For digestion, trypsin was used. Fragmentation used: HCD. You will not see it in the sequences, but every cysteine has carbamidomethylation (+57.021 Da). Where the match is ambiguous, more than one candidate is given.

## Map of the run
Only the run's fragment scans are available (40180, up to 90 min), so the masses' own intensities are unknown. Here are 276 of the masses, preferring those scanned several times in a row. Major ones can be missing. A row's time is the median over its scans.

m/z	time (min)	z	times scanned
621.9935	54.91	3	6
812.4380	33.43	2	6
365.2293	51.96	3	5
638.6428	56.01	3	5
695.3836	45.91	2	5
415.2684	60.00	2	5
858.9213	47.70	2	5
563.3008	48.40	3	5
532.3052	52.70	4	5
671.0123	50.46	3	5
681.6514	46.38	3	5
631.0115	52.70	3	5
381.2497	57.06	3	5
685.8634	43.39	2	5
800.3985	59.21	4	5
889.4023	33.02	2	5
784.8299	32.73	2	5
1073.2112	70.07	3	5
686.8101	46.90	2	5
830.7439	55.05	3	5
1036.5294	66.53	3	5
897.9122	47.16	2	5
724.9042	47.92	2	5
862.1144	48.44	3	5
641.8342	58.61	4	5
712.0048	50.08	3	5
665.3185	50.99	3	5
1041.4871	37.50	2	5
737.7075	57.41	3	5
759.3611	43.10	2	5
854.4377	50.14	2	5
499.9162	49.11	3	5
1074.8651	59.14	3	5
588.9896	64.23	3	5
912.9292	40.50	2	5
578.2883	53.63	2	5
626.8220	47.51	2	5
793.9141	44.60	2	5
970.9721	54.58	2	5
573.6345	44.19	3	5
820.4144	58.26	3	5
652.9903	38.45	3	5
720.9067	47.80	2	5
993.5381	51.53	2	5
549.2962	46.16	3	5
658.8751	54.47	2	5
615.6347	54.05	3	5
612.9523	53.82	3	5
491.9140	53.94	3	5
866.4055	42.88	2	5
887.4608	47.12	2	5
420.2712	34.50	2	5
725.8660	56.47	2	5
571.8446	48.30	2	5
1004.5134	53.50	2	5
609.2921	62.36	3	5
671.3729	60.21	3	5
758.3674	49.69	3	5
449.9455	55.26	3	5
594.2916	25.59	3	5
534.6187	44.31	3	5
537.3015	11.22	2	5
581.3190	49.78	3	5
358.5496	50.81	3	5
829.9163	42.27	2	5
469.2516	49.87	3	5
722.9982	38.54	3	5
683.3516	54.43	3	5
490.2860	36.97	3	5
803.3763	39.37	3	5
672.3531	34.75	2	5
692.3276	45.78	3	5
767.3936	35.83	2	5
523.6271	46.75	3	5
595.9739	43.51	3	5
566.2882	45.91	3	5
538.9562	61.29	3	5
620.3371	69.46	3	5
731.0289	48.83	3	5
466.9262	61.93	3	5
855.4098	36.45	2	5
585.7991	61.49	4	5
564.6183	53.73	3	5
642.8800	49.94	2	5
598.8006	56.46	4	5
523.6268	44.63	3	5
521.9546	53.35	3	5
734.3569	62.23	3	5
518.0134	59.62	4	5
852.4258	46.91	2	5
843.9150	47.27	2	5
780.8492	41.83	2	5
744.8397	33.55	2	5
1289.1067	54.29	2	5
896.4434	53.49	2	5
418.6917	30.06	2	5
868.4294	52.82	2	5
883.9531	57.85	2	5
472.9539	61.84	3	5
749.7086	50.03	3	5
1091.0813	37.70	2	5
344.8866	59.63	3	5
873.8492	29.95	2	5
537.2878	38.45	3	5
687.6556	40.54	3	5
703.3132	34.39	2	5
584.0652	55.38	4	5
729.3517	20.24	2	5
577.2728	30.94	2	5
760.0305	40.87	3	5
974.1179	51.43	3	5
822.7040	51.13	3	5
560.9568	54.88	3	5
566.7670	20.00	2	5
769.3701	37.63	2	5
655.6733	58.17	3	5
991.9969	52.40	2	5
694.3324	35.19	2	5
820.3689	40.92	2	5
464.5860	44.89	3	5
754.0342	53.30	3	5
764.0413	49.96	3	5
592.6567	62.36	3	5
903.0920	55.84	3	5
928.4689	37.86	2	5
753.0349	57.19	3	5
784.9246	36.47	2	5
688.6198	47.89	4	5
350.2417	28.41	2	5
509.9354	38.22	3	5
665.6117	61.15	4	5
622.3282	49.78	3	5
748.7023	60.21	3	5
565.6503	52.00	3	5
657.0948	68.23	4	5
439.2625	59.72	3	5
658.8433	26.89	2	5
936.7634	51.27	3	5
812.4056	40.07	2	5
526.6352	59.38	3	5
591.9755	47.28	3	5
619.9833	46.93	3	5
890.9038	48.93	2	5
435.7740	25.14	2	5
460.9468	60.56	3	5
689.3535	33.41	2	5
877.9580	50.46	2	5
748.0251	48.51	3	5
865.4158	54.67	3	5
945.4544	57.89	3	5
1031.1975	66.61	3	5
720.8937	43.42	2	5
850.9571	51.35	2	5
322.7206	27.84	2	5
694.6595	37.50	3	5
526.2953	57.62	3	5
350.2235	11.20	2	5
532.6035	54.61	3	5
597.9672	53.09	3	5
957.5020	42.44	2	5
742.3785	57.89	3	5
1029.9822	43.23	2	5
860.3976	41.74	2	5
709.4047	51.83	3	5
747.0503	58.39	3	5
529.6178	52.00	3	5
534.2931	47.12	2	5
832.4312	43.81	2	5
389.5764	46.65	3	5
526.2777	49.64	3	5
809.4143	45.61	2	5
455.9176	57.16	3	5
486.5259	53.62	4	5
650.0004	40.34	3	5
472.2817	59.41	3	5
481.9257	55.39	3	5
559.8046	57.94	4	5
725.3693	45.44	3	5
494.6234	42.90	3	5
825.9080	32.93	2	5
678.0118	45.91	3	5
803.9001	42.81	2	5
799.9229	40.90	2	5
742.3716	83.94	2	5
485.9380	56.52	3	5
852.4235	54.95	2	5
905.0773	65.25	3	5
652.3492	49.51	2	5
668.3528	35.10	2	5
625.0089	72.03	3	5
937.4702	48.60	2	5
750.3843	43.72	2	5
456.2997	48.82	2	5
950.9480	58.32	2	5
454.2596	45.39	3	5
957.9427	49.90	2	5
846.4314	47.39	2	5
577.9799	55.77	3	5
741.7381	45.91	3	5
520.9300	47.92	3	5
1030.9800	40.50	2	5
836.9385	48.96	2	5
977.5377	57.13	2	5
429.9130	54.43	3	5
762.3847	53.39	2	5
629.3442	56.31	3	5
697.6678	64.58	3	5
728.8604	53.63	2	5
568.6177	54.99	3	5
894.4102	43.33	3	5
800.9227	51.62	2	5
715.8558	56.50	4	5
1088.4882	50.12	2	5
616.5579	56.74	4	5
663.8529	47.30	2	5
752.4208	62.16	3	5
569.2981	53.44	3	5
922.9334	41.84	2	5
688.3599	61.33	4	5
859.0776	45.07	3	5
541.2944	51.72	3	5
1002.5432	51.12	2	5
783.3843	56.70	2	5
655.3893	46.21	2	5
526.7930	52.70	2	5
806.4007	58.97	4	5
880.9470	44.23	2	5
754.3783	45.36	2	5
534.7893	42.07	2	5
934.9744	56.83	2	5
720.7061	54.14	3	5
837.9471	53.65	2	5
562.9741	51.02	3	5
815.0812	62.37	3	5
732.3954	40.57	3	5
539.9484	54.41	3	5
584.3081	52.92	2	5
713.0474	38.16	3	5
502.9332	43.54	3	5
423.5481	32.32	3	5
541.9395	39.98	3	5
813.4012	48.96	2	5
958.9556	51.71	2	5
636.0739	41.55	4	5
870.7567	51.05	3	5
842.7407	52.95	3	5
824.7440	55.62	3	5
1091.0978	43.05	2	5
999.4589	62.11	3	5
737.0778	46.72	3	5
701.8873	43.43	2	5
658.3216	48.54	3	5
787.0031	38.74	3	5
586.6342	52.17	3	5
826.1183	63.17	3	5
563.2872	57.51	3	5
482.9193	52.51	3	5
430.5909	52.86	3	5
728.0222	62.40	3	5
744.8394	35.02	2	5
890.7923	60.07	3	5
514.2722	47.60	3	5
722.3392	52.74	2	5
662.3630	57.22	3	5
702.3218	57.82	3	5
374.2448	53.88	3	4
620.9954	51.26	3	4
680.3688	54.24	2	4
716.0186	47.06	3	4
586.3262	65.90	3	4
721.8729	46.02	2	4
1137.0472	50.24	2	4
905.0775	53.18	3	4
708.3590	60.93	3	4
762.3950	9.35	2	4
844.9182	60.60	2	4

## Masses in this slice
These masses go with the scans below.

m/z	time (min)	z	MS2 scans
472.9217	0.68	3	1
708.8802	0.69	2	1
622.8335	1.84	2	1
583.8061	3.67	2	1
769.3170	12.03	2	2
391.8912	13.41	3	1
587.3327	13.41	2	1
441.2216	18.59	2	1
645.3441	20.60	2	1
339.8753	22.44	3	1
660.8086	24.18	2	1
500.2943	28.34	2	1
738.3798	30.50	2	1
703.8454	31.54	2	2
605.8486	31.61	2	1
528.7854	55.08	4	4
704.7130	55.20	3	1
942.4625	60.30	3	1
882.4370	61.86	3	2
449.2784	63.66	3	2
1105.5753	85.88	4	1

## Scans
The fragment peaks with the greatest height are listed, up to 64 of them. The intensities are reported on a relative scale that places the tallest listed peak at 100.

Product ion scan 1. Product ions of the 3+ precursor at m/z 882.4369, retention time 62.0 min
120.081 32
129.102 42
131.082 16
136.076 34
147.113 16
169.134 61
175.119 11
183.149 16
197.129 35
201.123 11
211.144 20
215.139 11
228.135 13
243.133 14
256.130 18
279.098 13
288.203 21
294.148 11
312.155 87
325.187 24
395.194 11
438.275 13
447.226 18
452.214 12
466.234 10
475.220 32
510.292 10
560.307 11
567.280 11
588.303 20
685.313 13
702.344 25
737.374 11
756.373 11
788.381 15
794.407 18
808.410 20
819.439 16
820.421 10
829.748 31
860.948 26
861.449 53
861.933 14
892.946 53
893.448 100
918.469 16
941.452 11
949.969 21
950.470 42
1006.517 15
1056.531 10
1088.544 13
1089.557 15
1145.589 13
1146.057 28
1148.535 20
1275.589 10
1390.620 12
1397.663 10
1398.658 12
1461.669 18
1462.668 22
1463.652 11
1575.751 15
Ion assignments: 147.113: y1, 294.148: y2, 395.194: y3, 466.234: y4, 567.280: y5, 737.374: y7, 794.407: y8, 1275.589: y13, 1390.620: y14, 1461.669: y15, 892.946: y18++, 949.969: y19++, 1006.517: y20++, 256.130: b3, 129.102: y1-H2O, 1397.663: y15-CH4SO, 860.948: y18-CH4SO++, 941.452: y19-NH3++, 452.214: b5-H2O, 131.082: a2, 228.135: a3, 312.155: internal PVD, 325.187: internal LNP, 475.220: internal PVDY, 510.292: internal PIIAD, 588.303: internal PVDYL, 702.344: internal PVDYLN, 136.076: imm(Y), 861.449: y18-CH4SO++ 13C, 893.448: y18++ 13C, 950.470: y19++ 13C, 1398.658: y15-CH4SO 13C, 1462.668: y15 13C
Peptide matches:
- SAPVDYLNPIIADADTGHGGITATM(+15.99)K picked at isotope +1 (prob. 0.95)

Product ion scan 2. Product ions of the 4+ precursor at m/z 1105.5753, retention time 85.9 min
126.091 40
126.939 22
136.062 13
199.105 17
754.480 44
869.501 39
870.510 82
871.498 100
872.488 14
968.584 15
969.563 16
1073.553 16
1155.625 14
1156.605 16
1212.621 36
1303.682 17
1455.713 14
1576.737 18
Ion assignments: -
Peptide matches: none found

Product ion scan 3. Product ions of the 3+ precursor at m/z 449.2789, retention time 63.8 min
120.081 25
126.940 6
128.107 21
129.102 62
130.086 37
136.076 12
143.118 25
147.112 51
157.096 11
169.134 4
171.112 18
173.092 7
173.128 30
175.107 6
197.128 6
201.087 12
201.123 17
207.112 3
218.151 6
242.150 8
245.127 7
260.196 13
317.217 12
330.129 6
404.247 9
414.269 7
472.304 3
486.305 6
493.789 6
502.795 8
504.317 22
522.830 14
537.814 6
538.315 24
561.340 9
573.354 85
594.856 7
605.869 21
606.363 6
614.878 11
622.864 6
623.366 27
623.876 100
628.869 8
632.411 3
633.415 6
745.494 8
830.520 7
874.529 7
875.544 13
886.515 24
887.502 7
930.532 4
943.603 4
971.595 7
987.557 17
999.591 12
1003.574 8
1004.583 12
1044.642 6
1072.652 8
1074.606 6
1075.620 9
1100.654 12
Ion assignments: 147.112: y1, 260.196: y2, 317.217: y3, 561.340: y5, 830.520: y7, 943.603: y8, 472.304: y8++, 1044.642: y9, 522.830: y9++, 573.354: y10++, 623.876: y11++, 201.123: b2, 129.102: y1-H2O, 130.086: y1-NH3, 614.878: y11-H2O++, 173.128: a2, 143.118: internal GI-CO, 171.112: internal GI, 245.127: internal PF, 120.081: imm(F)
Peptide matches:
- VTTTIRLPFGIK (prob. 0.99)

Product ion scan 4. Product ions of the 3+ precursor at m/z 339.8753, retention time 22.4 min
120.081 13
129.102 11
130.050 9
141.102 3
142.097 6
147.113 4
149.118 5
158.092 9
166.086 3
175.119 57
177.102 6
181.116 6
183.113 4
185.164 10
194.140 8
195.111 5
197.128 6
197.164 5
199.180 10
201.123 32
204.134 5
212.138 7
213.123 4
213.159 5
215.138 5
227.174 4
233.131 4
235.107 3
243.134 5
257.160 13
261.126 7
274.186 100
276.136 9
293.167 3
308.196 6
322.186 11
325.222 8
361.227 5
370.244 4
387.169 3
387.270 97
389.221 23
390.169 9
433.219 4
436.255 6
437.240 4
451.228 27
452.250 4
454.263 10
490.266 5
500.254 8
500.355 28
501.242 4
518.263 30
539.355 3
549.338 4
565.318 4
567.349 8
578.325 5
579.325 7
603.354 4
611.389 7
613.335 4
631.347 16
Ion assignments: 175.119: y1, 274.186: y2, 387.270: y3, 194.140: y3++, 500.355: y4, 276.136: b2, 389.221: b3, 195.111: b3++, 518.263: b4, 631.347: b5, 158.092: y1-NH3, 257.160: y2-NH3, 370.244: y3-NH3, 611.389: y5-H2O, 436.255: y7-H2O++, 212.138: b2-CH4SO, 325.222: b3-CH4SO, 454.263: b4-CH4SO, 500.254: b4-H2O, 567.349: b5-CH4SO, 613.335: b5-H2O, 361.227: a3, 490.266: a4, 603.354: a5, 185.164: internal LV-CO, 199.180: internal LL-CO, 213.159: internal LV, 215.138: internal IE-CO, 227.174: internal LL, 233.131: internal M(+15.99)I-CO, 243.134: internal IE, 261.126: internal M(+15.99)I, 390.169: internal M(+15.99)IE
Peptide matches:
- KM(+15.99)IELLVR (prob. 0.99)

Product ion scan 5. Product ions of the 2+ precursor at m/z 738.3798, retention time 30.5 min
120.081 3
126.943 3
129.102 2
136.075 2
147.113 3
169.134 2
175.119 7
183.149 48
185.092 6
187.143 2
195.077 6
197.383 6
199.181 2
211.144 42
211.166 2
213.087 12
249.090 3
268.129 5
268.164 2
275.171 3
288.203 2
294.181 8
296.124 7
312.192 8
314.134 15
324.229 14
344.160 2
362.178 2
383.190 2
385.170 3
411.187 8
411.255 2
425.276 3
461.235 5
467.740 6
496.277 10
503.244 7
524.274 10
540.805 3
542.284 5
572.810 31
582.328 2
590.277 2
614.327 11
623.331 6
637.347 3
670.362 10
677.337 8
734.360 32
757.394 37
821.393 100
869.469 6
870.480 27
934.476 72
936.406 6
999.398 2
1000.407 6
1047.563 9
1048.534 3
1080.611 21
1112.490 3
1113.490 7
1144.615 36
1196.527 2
Ion assignments: 175.119: y1, 288.203: y2, 677.337: y6, 734.360: y7, 821.393: y8, 934.476: y9, 467.740: y9++, 1047.563: y10, 1144.615: y11, 572.810: y11++, 623.331: y12++, 542.284: b5, 670.362: y7-CH4SO, 757.394: y8-CH4SO, 870.480: y9-CH4SO, 1080.611: y11-CH4SO, 614.327: y12-H2O++, 213.087: b2-H2O, 314.134: b3-H2O, 411.187: b4-H2O, 637.347: b6-H2O, 183.149: internal PI-CO, 211.144: internal PI, 294.181: internal TPI-H2O, 312.192: internal TPI, 324.229: internal PII, 425.276: internal TPII
Peptide matches:
- ETTPIISGGM(+15.99)NALR (prob. 0.99)
Another precursor seems to contribute: LTM(+15.99)LDM(+15.99)FEGEGAK [z=2] - 147.113: y1, 275.171: y3, 461.235: y5, 590.277: y6, 1112.490: y10

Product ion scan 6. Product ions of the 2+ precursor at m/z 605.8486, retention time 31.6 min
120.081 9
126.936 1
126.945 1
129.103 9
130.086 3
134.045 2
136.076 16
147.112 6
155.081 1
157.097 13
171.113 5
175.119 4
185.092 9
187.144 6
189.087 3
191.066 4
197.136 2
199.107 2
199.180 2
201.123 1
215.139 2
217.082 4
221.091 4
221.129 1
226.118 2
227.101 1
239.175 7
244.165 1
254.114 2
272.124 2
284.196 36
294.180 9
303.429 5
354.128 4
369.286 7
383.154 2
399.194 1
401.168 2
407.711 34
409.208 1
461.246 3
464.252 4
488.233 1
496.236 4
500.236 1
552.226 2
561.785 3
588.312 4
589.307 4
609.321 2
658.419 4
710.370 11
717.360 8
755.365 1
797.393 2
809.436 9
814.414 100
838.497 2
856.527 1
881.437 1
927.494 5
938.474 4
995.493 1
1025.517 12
Ion assignments: 175.119: y1, 461.246: y4, 589.307: y5, 717.360: y7, 814.414: y8, 407.711: y8++, 927.494: y9, 464.252: y9++, 171.113: b2, 284.196: b3, 797.393: y8-NH3, 399.194: y8-NH3++, 155.081: internal PG, 226.118: internal PGA
Peptide matches:
- LGLLPGAQGTQR (prob. 0.99)
Another precursor seems to contribute: SPSEVTLSDFK [z=2] - 147.112: y1, 185.092: b2, 272.124: b3, 294.180: y2, 401.168: b4, 409.208: y3, 496.236: y4, 500.236: b5, 609.321: y5, 710.370: y6, 809.436: y7, 938.474: y8, 1025.517: y9

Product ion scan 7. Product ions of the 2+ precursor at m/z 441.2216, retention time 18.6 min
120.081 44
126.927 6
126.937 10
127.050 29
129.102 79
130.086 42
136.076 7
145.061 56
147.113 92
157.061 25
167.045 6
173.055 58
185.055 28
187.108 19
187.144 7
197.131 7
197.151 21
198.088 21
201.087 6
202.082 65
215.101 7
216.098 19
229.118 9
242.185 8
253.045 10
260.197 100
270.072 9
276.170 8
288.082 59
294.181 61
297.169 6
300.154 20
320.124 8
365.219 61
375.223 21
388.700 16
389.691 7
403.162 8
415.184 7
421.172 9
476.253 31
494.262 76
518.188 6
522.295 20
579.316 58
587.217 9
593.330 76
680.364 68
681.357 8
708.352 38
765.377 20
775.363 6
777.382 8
Ion assignments: 147.113: y1, 260.197: y2, 375.223: y3, 522.295: y4, 579.316: y5, 680.364: y6, 202.082: b2, 129.102: y1-H2O, 130.086: y1-NH3, 242.185: y2-H2O, 777.382: y7-NH3, 388.700: y7-H2O++, 185.055: b2-NH3, 320.124: internal GFD, 421.172: internal TGFD, 120.081: imm(F)
Peptide matches:
- SNTGFDLK (prob. 0.99)
Another precursor seems to contribute: DGDVEAFK [z=2] - 173.055: b2, 288.082: b3, 294.181: y2, 365.219: y3, 494.262: y4, 593.330: y5, 765.377: y7

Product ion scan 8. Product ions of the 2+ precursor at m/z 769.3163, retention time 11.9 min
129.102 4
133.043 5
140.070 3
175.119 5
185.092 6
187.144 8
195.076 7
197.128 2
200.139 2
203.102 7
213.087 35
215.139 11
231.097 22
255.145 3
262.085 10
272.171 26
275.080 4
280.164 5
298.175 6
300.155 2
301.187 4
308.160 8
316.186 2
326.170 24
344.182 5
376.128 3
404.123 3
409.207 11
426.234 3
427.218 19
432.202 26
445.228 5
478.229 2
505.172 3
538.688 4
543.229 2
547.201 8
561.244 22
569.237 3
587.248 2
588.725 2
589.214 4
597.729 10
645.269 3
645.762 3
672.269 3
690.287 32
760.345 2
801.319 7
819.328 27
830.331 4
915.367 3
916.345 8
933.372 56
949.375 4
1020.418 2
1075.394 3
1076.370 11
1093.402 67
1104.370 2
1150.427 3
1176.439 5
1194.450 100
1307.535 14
Ion assignments: 175.119: y1, 272.171: y2, 432.202: y3, 561.244: y4, 690.287: y5, 819.328: y6, 933.372: y7, 1093.402: y8, 547.201: y8++, 1194.450: y9, 597.729: y9++, 1307.535: y10, 231.097: b2, 344.182: b3, 445.228: b4, 255.145: y2-NH3, 543.229: y4-H2O, 801.319: y6-H2O, 915.367: y7-H2O, 916.345: y7-NH3, 1075.394: y8-H2O, 1076.370: y8-NH3, 538.688: y8-NH3++, 1176.439: y9-H2O, 588.725: y9-H2O++, 589.214: y9-NH3++, 645.269: y10-H2O++, 645.762: y10-NH3++, 213.087: b2-H2O, 326.170: b3-H2O, 427.218: b4-H2O, 587.248: b5-H2O, 830.331: b7-H2O, 203.102: a2, 316.186: a3, 187.144: internal TI-CO, 197.128: internal TI-H2O, 215.139: internal TI, 262.085: internal TC, 275.080: internal CN, 376.128: internal TCN, 404.123: internal CNE, 505.172: internal TCNE, 133.043: imm(C(cam))
Peptide matches:
- ETITCNEEECPR (prob. 0.99)

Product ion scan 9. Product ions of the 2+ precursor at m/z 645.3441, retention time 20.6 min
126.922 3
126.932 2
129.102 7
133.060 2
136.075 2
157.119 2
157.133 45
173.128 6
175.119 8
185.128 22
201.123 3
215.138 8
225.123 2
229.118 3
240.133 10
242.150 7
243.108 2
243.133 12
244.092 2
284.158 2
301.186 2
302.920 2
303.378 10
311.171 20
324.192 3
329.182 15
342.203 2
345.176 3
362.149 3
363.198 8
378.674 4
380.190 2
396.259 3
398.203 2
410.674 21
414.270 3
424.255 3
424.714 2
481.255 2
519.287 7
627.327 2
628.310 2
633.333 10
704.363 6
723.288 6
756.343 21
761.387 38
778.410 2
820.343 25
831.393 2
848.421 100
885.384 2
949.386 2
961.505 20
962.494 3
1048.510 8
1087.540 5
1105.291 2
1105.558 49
Ion assignments: 175.119: y1, 363.198: y3, 519.287: y5, 633.333: y6, 704.363: y7, 761.387: y8, 848.421: y9, 424.714: y9++, 961.505: y10, 481.255: y10++, 1105.558: y12, 185.128: b2, 242.150: b3, 329.182: b4, 831.393: y9-NH3, 1087.540: y12-H2O, 311.171: b4-H2O, 424.255: b5-H2O, 157.133: a2, 301.186: a4, 173.128: internal SI-CO, 201.123: internal SI, 243.108: internal GAN, 345.176: internal GSIS
Peptide matches:
- AIGSISGANGVTSR (prob. 0.75)

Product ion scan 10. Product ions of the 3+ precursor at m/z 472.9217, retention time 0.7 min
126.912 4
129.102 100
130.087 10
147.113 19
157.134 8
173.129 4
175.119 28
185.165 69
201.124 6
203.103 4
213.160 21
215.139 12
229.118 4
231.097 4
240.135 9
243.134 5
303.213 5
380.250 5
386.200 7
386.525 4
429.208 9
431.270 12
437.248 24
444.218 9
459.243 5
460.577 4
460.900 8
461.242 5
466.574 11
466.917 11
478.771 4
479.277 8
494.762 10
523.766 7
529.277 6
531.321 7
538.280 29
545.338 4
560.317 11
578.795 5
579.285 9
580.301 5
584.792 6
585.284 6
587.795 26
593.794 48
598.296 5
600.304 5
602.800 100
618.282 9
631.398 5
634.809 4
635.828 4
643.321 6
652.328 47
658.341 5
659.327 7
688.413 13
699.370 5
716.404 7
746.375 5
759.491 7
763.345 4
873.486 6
Ion assignments: 175.119: y1, 303.213: y2, 431.270: y4, 560.317: y5, 688.413: y6, 873.486: y8, 437.248: y8++, 494.762: y9++, 538.280: y10++, 602.800: y11++, 652.328: y12++, 213.160: b2, 529.277: y10-H2O++, 593.794: y11-H2O++, 643.321: y12-H2O++, 185.165: a2, 466.917: p-H2O+++, 201.124: internal VE-CO, 229.118: internal VE, 386.200: internal QKE, 429.208: internal DGQK
Peptide matches:
- LVESDGQKEGAKR (prob. 0.99)

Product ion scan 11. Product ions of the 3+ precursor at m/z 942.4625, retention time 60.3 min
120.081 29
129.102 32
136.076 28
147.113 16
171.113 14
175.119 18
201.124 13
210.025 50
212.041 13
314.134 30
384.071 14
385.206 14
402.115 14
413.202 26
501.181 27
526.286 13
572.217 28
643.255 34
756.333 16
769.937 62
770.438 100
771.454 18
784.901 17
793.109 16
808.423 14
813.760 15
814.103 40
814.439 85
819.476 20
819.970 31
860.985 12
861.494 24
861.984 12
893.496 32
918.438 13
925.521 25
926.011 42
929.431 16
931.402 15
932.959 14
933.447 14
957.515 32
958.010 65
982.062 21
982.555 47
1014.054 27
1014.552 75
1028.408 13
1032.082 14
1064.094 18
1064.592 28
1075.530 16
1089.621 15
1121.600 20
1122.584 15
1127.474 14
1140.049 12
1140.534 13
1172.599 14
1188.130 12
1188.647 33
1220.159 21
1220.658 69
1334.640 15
Ion assignments: -
Peptide matches: unknown

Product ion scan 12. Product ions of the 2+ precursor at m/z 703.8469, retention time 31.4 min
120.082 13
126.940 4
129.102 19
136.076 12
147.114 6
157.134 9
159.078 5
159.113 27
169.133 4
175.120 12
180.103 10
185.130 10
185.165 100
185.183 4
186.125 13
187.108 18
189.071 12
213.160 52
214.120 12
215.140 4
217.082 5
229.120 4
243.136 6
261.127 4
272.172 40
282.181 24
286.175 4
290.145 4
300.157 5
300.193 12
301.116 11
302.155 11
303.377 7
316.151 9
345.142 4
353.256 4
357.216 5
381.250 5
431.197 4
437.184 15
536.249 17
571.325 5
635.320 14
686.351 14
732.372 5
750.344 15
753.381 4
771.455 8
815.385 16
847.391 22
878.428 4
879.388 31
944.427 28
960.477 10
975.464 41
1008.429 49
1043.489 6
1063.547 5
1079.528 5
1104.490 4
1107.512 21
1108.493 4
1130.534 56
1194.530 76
Ion assignments: 290.145: y2, 437.184: y3, 536.249: y4, 635.320: y5, 750.344: y6, 879.388: y7, 1008.429: y8, 1194.530: y10, 213.160: b2, 300.193: b3, 686.351: y6-CH4SO, 815.385: y7-CH4SO, 431.197: y7-H2O++, 944.427: y8-CH4SO, 1130.534: y10-CH4SO, 282.181: b3-H2O, 381.250: b4-H2O, 185.165: a2, 159.113: internal VS-CO, 187.108: internal VS, 229.120: internal VE, 286.175: internal VSV, 316.151: internal SVE
Peptide matches:
- LVSVEEDVVM(+15.99)RD (prob. 0.99)

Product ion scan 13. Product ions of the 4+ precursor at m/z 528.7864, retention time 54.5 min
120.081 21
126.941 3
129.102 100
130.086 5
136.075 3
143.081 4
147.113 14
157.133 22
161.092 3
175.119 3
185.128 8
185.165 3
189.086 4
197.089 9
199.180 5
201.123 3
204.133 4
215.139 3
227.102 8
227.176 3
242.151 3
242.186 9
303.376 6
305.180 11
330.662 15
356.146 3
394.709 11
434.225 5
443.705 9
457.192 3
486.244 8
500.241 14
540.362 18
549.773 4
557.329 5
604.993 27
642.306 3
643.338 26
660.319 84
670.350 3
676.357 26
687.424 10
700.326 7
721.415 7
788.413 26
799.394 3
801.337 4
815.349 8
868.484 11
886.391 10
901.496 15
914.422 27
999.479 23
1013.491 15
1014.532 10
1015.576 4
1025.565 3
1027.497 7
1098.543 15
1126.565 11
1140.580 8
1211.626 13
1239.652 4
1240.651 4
Ion assignments: -
Peptide matches: no confident match

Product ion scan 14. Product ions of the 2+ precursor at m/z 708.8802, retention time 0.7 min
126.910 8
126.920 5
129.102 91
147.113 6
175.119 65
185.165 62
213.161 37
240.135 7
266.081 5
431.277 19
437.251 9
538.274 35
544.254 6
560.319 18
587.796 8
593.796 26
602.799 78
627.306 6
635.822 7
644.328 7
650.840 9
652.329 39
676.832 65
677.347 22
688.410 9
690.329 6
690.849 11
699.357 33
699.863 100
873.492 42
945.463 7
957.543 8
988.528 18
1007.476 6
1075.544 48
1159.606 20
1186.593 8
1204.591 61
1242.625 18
The same neutral mass as scan 10, in a different charge state and at about the same time. Recurring here: that scan's y4, y5, y6, y8, y8++, y10++, y11++ and y12++.
Ion assignments: 175.119: y1, 431.277: y4, 560.319: y5, 688.410: y6, 873.492: y8, 437.251: y8++, 988.528: y9, 1075.544: y10, 538.274: y10++, 1204.591: y11, 602.799: y11++, 652.329: y12++, 213.161: b2, 544.254: b5, 1242.625: b12, 1186.593: y11-H2O, 593.796: y11-H2O++, 185.165: a2, 699.863: p-H2O++
Peptide matches:
- LVESDGQKEGAKR (prob. 0.90)

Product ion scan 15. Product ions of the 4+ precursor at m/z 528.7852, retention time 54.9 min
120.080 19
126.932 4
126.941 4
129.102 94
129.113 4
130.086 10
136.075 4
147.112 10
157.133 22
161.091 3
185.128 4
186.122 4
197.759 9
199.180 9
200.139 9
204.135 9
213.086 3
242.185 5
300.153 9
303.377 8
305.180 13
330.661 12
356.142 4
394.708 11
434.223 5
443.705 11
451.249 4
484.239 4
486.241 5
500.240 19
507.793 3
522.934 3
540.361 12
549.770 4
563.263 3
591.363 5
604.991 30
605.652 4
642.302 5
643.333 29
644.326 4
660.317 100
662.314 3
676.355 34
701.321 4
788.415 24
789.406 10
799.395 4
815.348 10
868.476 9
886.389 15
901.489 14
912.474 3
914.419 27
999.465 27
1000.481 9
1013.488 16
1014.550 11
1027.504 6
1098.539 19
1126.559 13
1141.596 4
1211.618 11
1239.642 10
Ion assignments: -
Peptide matches: no peptide assigned

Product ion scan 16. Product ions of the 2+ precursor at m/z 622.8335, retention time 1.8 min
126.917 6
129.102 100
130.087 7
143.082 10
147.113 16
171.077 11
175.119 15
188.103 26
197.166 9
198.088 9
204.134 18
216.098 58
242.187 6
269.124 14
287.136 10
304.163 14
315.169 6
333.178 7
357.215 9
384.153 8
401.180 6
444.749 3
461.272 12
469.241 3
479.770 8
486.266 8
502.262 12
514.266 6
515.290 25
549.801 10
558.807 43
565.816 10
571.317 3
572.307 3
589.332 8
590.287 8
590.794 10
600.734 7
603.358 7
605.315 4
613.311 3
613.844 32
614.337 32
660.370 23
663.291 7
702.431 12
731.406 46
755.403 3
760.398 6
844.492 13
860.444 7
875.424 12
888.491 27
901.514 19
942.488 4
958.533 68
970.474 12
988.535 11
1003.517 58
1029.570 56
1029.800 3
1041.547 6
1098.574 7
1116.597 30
Ion assignments: 147.113: y1, 204.134: y2, 333.178: y3, 461.272: y4, 589.332: y5, 660.370: y6, 731.406: y7, 844.492: y8, 901.514: y9, 958.533: y10, 479.770: y10++, 1029.570: y11, 515.290: y11++, 565.816: y12++, 216.098: b2, 287.136: b3, 401.180: b5, 514.266: b6, 129.102: y1-H2O, 130.087: y1-NH3, 315.169: y3-H2O, 571.317: y5-H2O, 572.307: y5-NH3, 198.088: b2-H2O, 269.124: b3-H2O, 384.153: b5-NH3, 188.103: a2, 486.266: a6, 143.082: internal AA
Peptide matches:
- NTAGGIAAQKEGK (prob. 0.99)
Another precursor seems to contribute: KIDGEVQTARK [z=2] - 242.187: b2, 357.215: b3, 603.358: y5, 702.431: y6, 888.491: y8, 942.488: b9, 1003.517: y9, 1116.597: y10

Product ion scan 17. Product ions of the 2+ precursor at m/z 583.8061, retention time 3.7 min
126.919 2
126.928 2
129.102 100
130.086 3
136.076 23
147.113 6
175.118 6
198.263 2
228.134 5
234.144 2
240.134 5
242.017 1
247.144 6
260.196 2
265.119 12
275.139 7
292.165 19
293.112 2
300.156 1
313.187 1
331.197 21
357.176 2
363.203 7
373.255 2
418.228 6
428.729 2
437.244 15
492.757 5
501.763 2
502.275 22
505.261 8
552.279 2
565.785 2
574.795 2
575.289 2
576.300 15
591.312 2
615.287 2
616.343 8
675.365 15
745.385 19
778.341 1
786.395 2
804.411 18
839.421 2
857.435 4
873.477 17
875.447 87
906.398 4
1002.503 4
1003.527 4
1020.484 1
Ion assignments: 147.113: y1, 234.144: y2, 331.197: y3, 418.228: y4, 505.261: y5, 576.300: y6, 675.365: y7, 804.411: y8, 875.447: y9, 502.275: y10++, 292.165: b2, 363.203: b3, 591.312: b5, 129.102: y1-H2O, 130.086: y1-NH3, 313.187: y3-H2O, 786.395: y8-H2O, 857.435: y9-H2O, 275.139: b2-NH3, 574.795: p-H2O++, 575.289: p-NH3++, 300.156: internal AEV, 136.076: imm(Y)
Peptide matches:
- YKAEVASSPSK (prob. 0.99)

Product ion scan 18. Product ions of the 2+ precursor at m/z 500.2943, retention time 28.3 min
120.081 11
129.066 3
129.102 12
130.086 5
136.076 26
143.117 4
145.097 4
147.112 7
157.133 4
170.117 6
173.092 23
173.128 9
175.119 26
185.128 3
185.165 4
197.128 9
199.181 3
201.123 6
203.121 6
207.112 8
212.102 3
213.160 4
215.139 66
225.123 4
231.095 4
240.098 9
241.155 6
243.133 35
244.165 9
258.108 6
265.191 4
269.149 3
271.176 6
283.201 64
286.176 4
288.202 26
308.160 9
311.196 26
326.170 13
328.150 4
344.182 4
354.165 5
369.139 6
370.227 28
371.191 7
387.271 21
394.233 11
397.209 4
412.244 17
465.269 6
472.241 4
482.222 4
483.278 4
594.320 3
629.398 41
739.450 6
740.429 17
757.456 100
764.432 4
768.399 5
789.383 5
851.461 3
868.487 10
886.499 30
Ion assignments: 175.119: y1, 288.202: y2, 387.271: y3, 629.398: y5, 757.456: y6, 886.499: y7, 243.133: b2, 371.191: b3, 271.176: y2-NH3, 739.450: y6-H2O, 740.429: y6-NH3, 370.227: y6-H2O++, 868.487: y7-H2O, 225.123: b2-H2O, 354.165: b3-NH3, 482.222: b4-H2O, 215.139: a2, 185.165: internal LV-CO, 213.160: internal LV, 240.098: internal EQ-H2O, 258.108: internal EQ
Peptide matches:
- LEQELVIR (prob. 0.95)

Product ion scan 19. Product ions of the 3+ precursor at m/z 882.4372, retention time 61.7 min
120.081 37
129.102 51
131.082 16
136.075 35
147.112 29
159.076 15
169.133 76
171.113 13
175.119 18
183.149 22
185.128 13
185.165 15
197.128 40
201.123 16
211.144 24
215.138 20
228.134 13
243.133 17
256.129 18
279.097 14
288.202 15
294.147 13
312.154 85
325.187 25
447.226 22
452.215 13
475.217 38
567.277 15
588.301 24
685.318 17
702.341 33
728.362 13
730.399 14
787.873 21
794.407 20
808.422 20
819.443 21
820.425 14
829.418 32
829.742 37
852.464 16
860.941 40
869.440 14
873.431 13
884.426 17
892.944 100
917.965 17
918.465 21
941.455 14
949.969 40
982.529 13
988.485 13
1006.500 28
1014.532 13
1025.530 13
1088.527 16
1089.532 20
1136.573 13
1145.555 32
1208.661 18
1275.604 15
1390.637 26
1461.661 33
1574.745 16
Ion assignments: 147.112: y1, 294.147: y2, 567.277: y5, 794.407: y8, 988.485: y10, 1089.532: y11, 1275.604: y13, 1390.637: y14, 1461.661: y15, 1574.745: y16, 787.873: y16++, 892.944: y18++, 949.969: y19++, 1006.500: y20++, 1145.555: y22++, 159.076: b2, 256.129: b3, 129.102: y1-H2O, 1025.530: y11-CH4SO, 860.941: y18-CH4SO++, 884.426: y18-NH3++, 917.965: y19-CH4SO++, 941.455: y19-NH3++, 452.215: b5-H2O, 728.362: b7-H2O, 131.082: a2, 228.134: a3, 312.154: internal PVD, 325.187: internal LNP, 475.217: internal PVDY, 588.301: internal PVDYL, 702.341: internal PVDYLN, 136.075: imm(Y), 918.465: y19-CH4SO++ 13C
Peptide matches:
- SAPVDYLNPIIADADTGHGGITATM(+15.99)K picked at isotope +1 (prob. 0.99)

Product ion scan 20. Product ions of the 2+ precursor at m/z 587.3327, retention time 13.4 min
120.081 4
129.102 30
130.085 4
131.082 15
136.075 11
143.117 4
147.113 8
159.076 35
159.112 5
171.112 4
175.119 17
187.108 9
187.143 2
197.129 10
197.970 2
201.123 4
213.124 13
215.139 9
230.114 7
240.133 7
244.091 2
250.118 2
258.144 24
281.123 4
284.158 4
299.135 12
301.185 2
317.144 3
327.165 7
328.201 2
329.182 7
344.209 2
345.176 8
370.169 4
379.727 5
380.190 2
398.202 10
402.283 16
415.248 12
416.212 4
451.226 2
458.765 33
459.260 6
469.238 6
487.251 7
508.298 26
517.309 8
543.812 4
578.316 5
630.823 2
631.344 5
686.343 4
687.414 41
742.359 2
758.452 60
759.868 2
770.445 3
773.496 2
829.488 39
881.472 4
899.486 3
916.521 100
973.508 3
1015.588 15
Ion assignments: 175.119: y1, 402.283: y3, 517.309: y4, 687.414: y6, 344.209: y6++, 758.452: y7, 379.727: y7++, 829.488: y8, 415.248: y8++, 916.521: y9, 458.765: y9++, 1015.588: y10, 508.298: y10++, 543.812: y11++, 159.076: b2, 258.144: b3, 345.176: b4, 416.212: b5, 487.251: b6, 899.486: y9-NH3, 240.133: b3-H2O, 327.165: b4-H2O, 398.202: b5-H2O, 469.238: b6-H2O, 131.082: a2, 143.117: internal AV-CO, 159.112: internal VS-CO, 171.112: internal AV, 187.108: internal VS, 230.114: internal SAA, 329.182: internal AVSA
Peptide matches:
- SAVSAAVADKVR (prob. 0.99)

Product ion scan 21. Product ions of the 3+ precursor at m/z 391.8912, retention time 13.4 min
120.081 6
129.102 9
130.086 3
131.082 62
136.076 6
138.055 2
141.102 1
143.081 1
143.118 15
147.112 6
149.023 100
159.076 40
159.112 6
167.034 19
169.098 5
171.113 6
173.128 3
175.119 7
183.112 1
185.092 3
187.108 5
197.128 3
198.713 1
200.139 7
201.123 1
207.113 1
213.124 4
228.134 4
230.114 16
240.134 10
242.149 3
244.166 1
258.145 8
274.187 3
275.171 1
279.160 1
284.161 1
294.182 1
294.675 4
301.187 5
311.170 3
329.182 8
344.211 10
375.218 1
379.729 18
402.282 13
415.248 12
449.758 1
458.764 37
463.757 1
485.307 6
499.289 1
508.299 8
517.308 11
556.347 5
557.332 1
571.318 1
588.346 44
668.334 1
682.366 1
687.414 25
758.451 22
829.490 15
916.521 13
Same neutral mass as scan 20, at another charge and at about the same time. Recurring here: that scan's y6++, y7, y7++, y8, y8++, y9, y9++ and y10++.
Ion assignments: 175.119: y1, 274.187: y2, 402.282: y3, 517.308: y4, 588.346: y5, 294.675: y5++, 687.414: y6, 344.211: y6++, 758.451: y7, 379.729: y7++, 829.490: y8, 415.248: y8++, 916.521: y9, 458.764: y9++, 508.299: y10++, 159.076: b2, 258.145: b3, 571.318: y5-NH3, 449.758: y9-H2O++, 240.134: b3-H2O, 131.082: a2, 143.081: internal AA, 143.118: internal AV-CO, 159.112: internal VS-CO, 169.098: internal VS-H2O, 171.113: internal AV, 187.108: internal VS, 230.114: internal SAA, 242.149: internal AAV, 329.182: internal AVSA
Peptide matches:
- SAVSAAVADKVR (prob. 0.99)

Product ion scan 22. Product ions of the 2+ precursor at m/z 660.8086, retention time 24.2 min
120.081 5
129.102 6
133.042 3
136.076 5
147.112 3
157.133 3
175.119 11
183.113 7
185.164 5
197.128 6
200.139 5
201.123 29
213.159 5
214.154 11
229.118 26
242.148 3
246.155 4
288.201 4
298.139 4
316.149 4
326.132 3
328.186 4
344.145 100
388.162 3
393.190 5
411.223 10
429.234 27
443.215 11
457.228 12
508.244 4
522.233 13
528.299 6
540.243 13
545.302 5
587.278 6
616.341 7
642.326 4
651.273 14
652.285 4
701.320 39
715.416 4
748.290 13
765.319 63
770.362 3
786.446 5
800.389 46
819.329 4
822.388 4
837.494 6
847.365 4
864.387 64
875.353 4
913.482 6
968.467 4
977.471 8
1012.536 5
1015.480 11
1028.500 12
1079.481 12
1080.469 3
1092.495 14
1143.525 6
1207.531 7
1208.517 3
Ion assignments: 175.119: y1, 246.155: y2, 393.190: y3, 522.233: y4, 651.273: y5, 765.319: y6, 864.387: y7, 977.471: y8, 1092.495: y9, 1207.531: y10, 229.118: b2, 344.145: b3, 457.228: b4, 587.278: y5-CH4SO, 701.320: y6-CH4SO, 748.290: y6-NH3, 800.389: y7-CH4SO, 847.365: y7-NH3, 1028.500: y9-CH4SO, 1143.525: y10-CH4SO, 326.132: b3-H2O, 201.123: a2, 316.149: a3, 429.234: a4, 185.164: internal IV-CO, 213.159: internal IV, 328.186: internal DIV, 443.215: internal DDIV
Peptide matches:
- LDDIVNEEM(+15.99)AR (prob. 0.99)

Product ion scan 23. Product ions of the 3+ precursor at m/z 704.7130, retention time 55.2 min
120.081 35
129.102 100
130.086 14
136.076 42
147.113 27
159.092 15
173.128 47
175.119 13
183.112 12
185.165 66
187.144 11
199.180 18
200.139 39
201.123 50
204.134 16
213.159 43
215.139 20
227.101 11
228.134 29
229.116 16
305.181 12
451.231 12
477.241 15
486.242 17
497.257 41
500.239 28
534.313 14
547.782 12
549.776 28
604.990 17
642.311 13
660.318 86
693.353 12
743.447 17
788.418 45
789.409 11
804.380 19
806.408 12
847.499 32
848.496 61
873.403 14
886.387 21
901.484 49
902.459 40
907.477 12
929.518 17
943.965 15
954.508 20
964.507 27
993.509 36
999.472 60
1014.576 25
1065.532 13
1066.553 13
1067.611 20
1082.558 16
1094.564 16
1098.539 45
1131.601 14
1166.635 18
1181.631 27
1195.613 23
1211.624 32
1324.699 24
Ion assignments: -
Peptide matches: unknown

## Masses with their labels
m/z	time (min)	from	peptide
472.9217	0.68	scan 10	LVESDGQKEGAKR
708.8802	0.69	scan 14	LVESDGQKEGAKR
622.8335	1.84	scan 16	NTAGGIAAQKEGK
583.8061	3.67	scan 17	YKAEVASSPSK
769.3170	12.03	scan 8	ETITCNEEECPR
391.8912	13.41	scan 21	SAVSAAVADKVR
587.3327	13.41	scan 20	SAVSAAVADKVR
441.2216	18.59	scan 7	SNTGFDLK
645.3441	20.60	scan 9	AIGSISGANGVTSR (uncertain)
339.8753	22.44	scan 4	KM(+15.99)IELLVR
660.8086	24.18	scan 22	LDDIVNEEM(+15.99)AR
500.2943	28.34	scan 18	LEQELVIR
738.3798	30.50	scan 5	ETTPIISGGM(+15.99)NALR
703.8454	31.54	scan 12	LVSVEEDVVM(+15.99)RD
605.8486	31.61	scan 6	LGLLPGAQGTQR
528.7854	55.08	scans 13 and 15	no label
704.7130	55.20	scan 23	no label
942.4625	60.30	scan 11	no label
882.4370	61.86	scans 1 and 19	SAPVDYLNPIIADADTGHGGITATM(+15.99)K picked at isotope +1
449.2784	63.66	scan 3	VTTTIRLPFGIK
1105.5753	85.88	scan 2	no label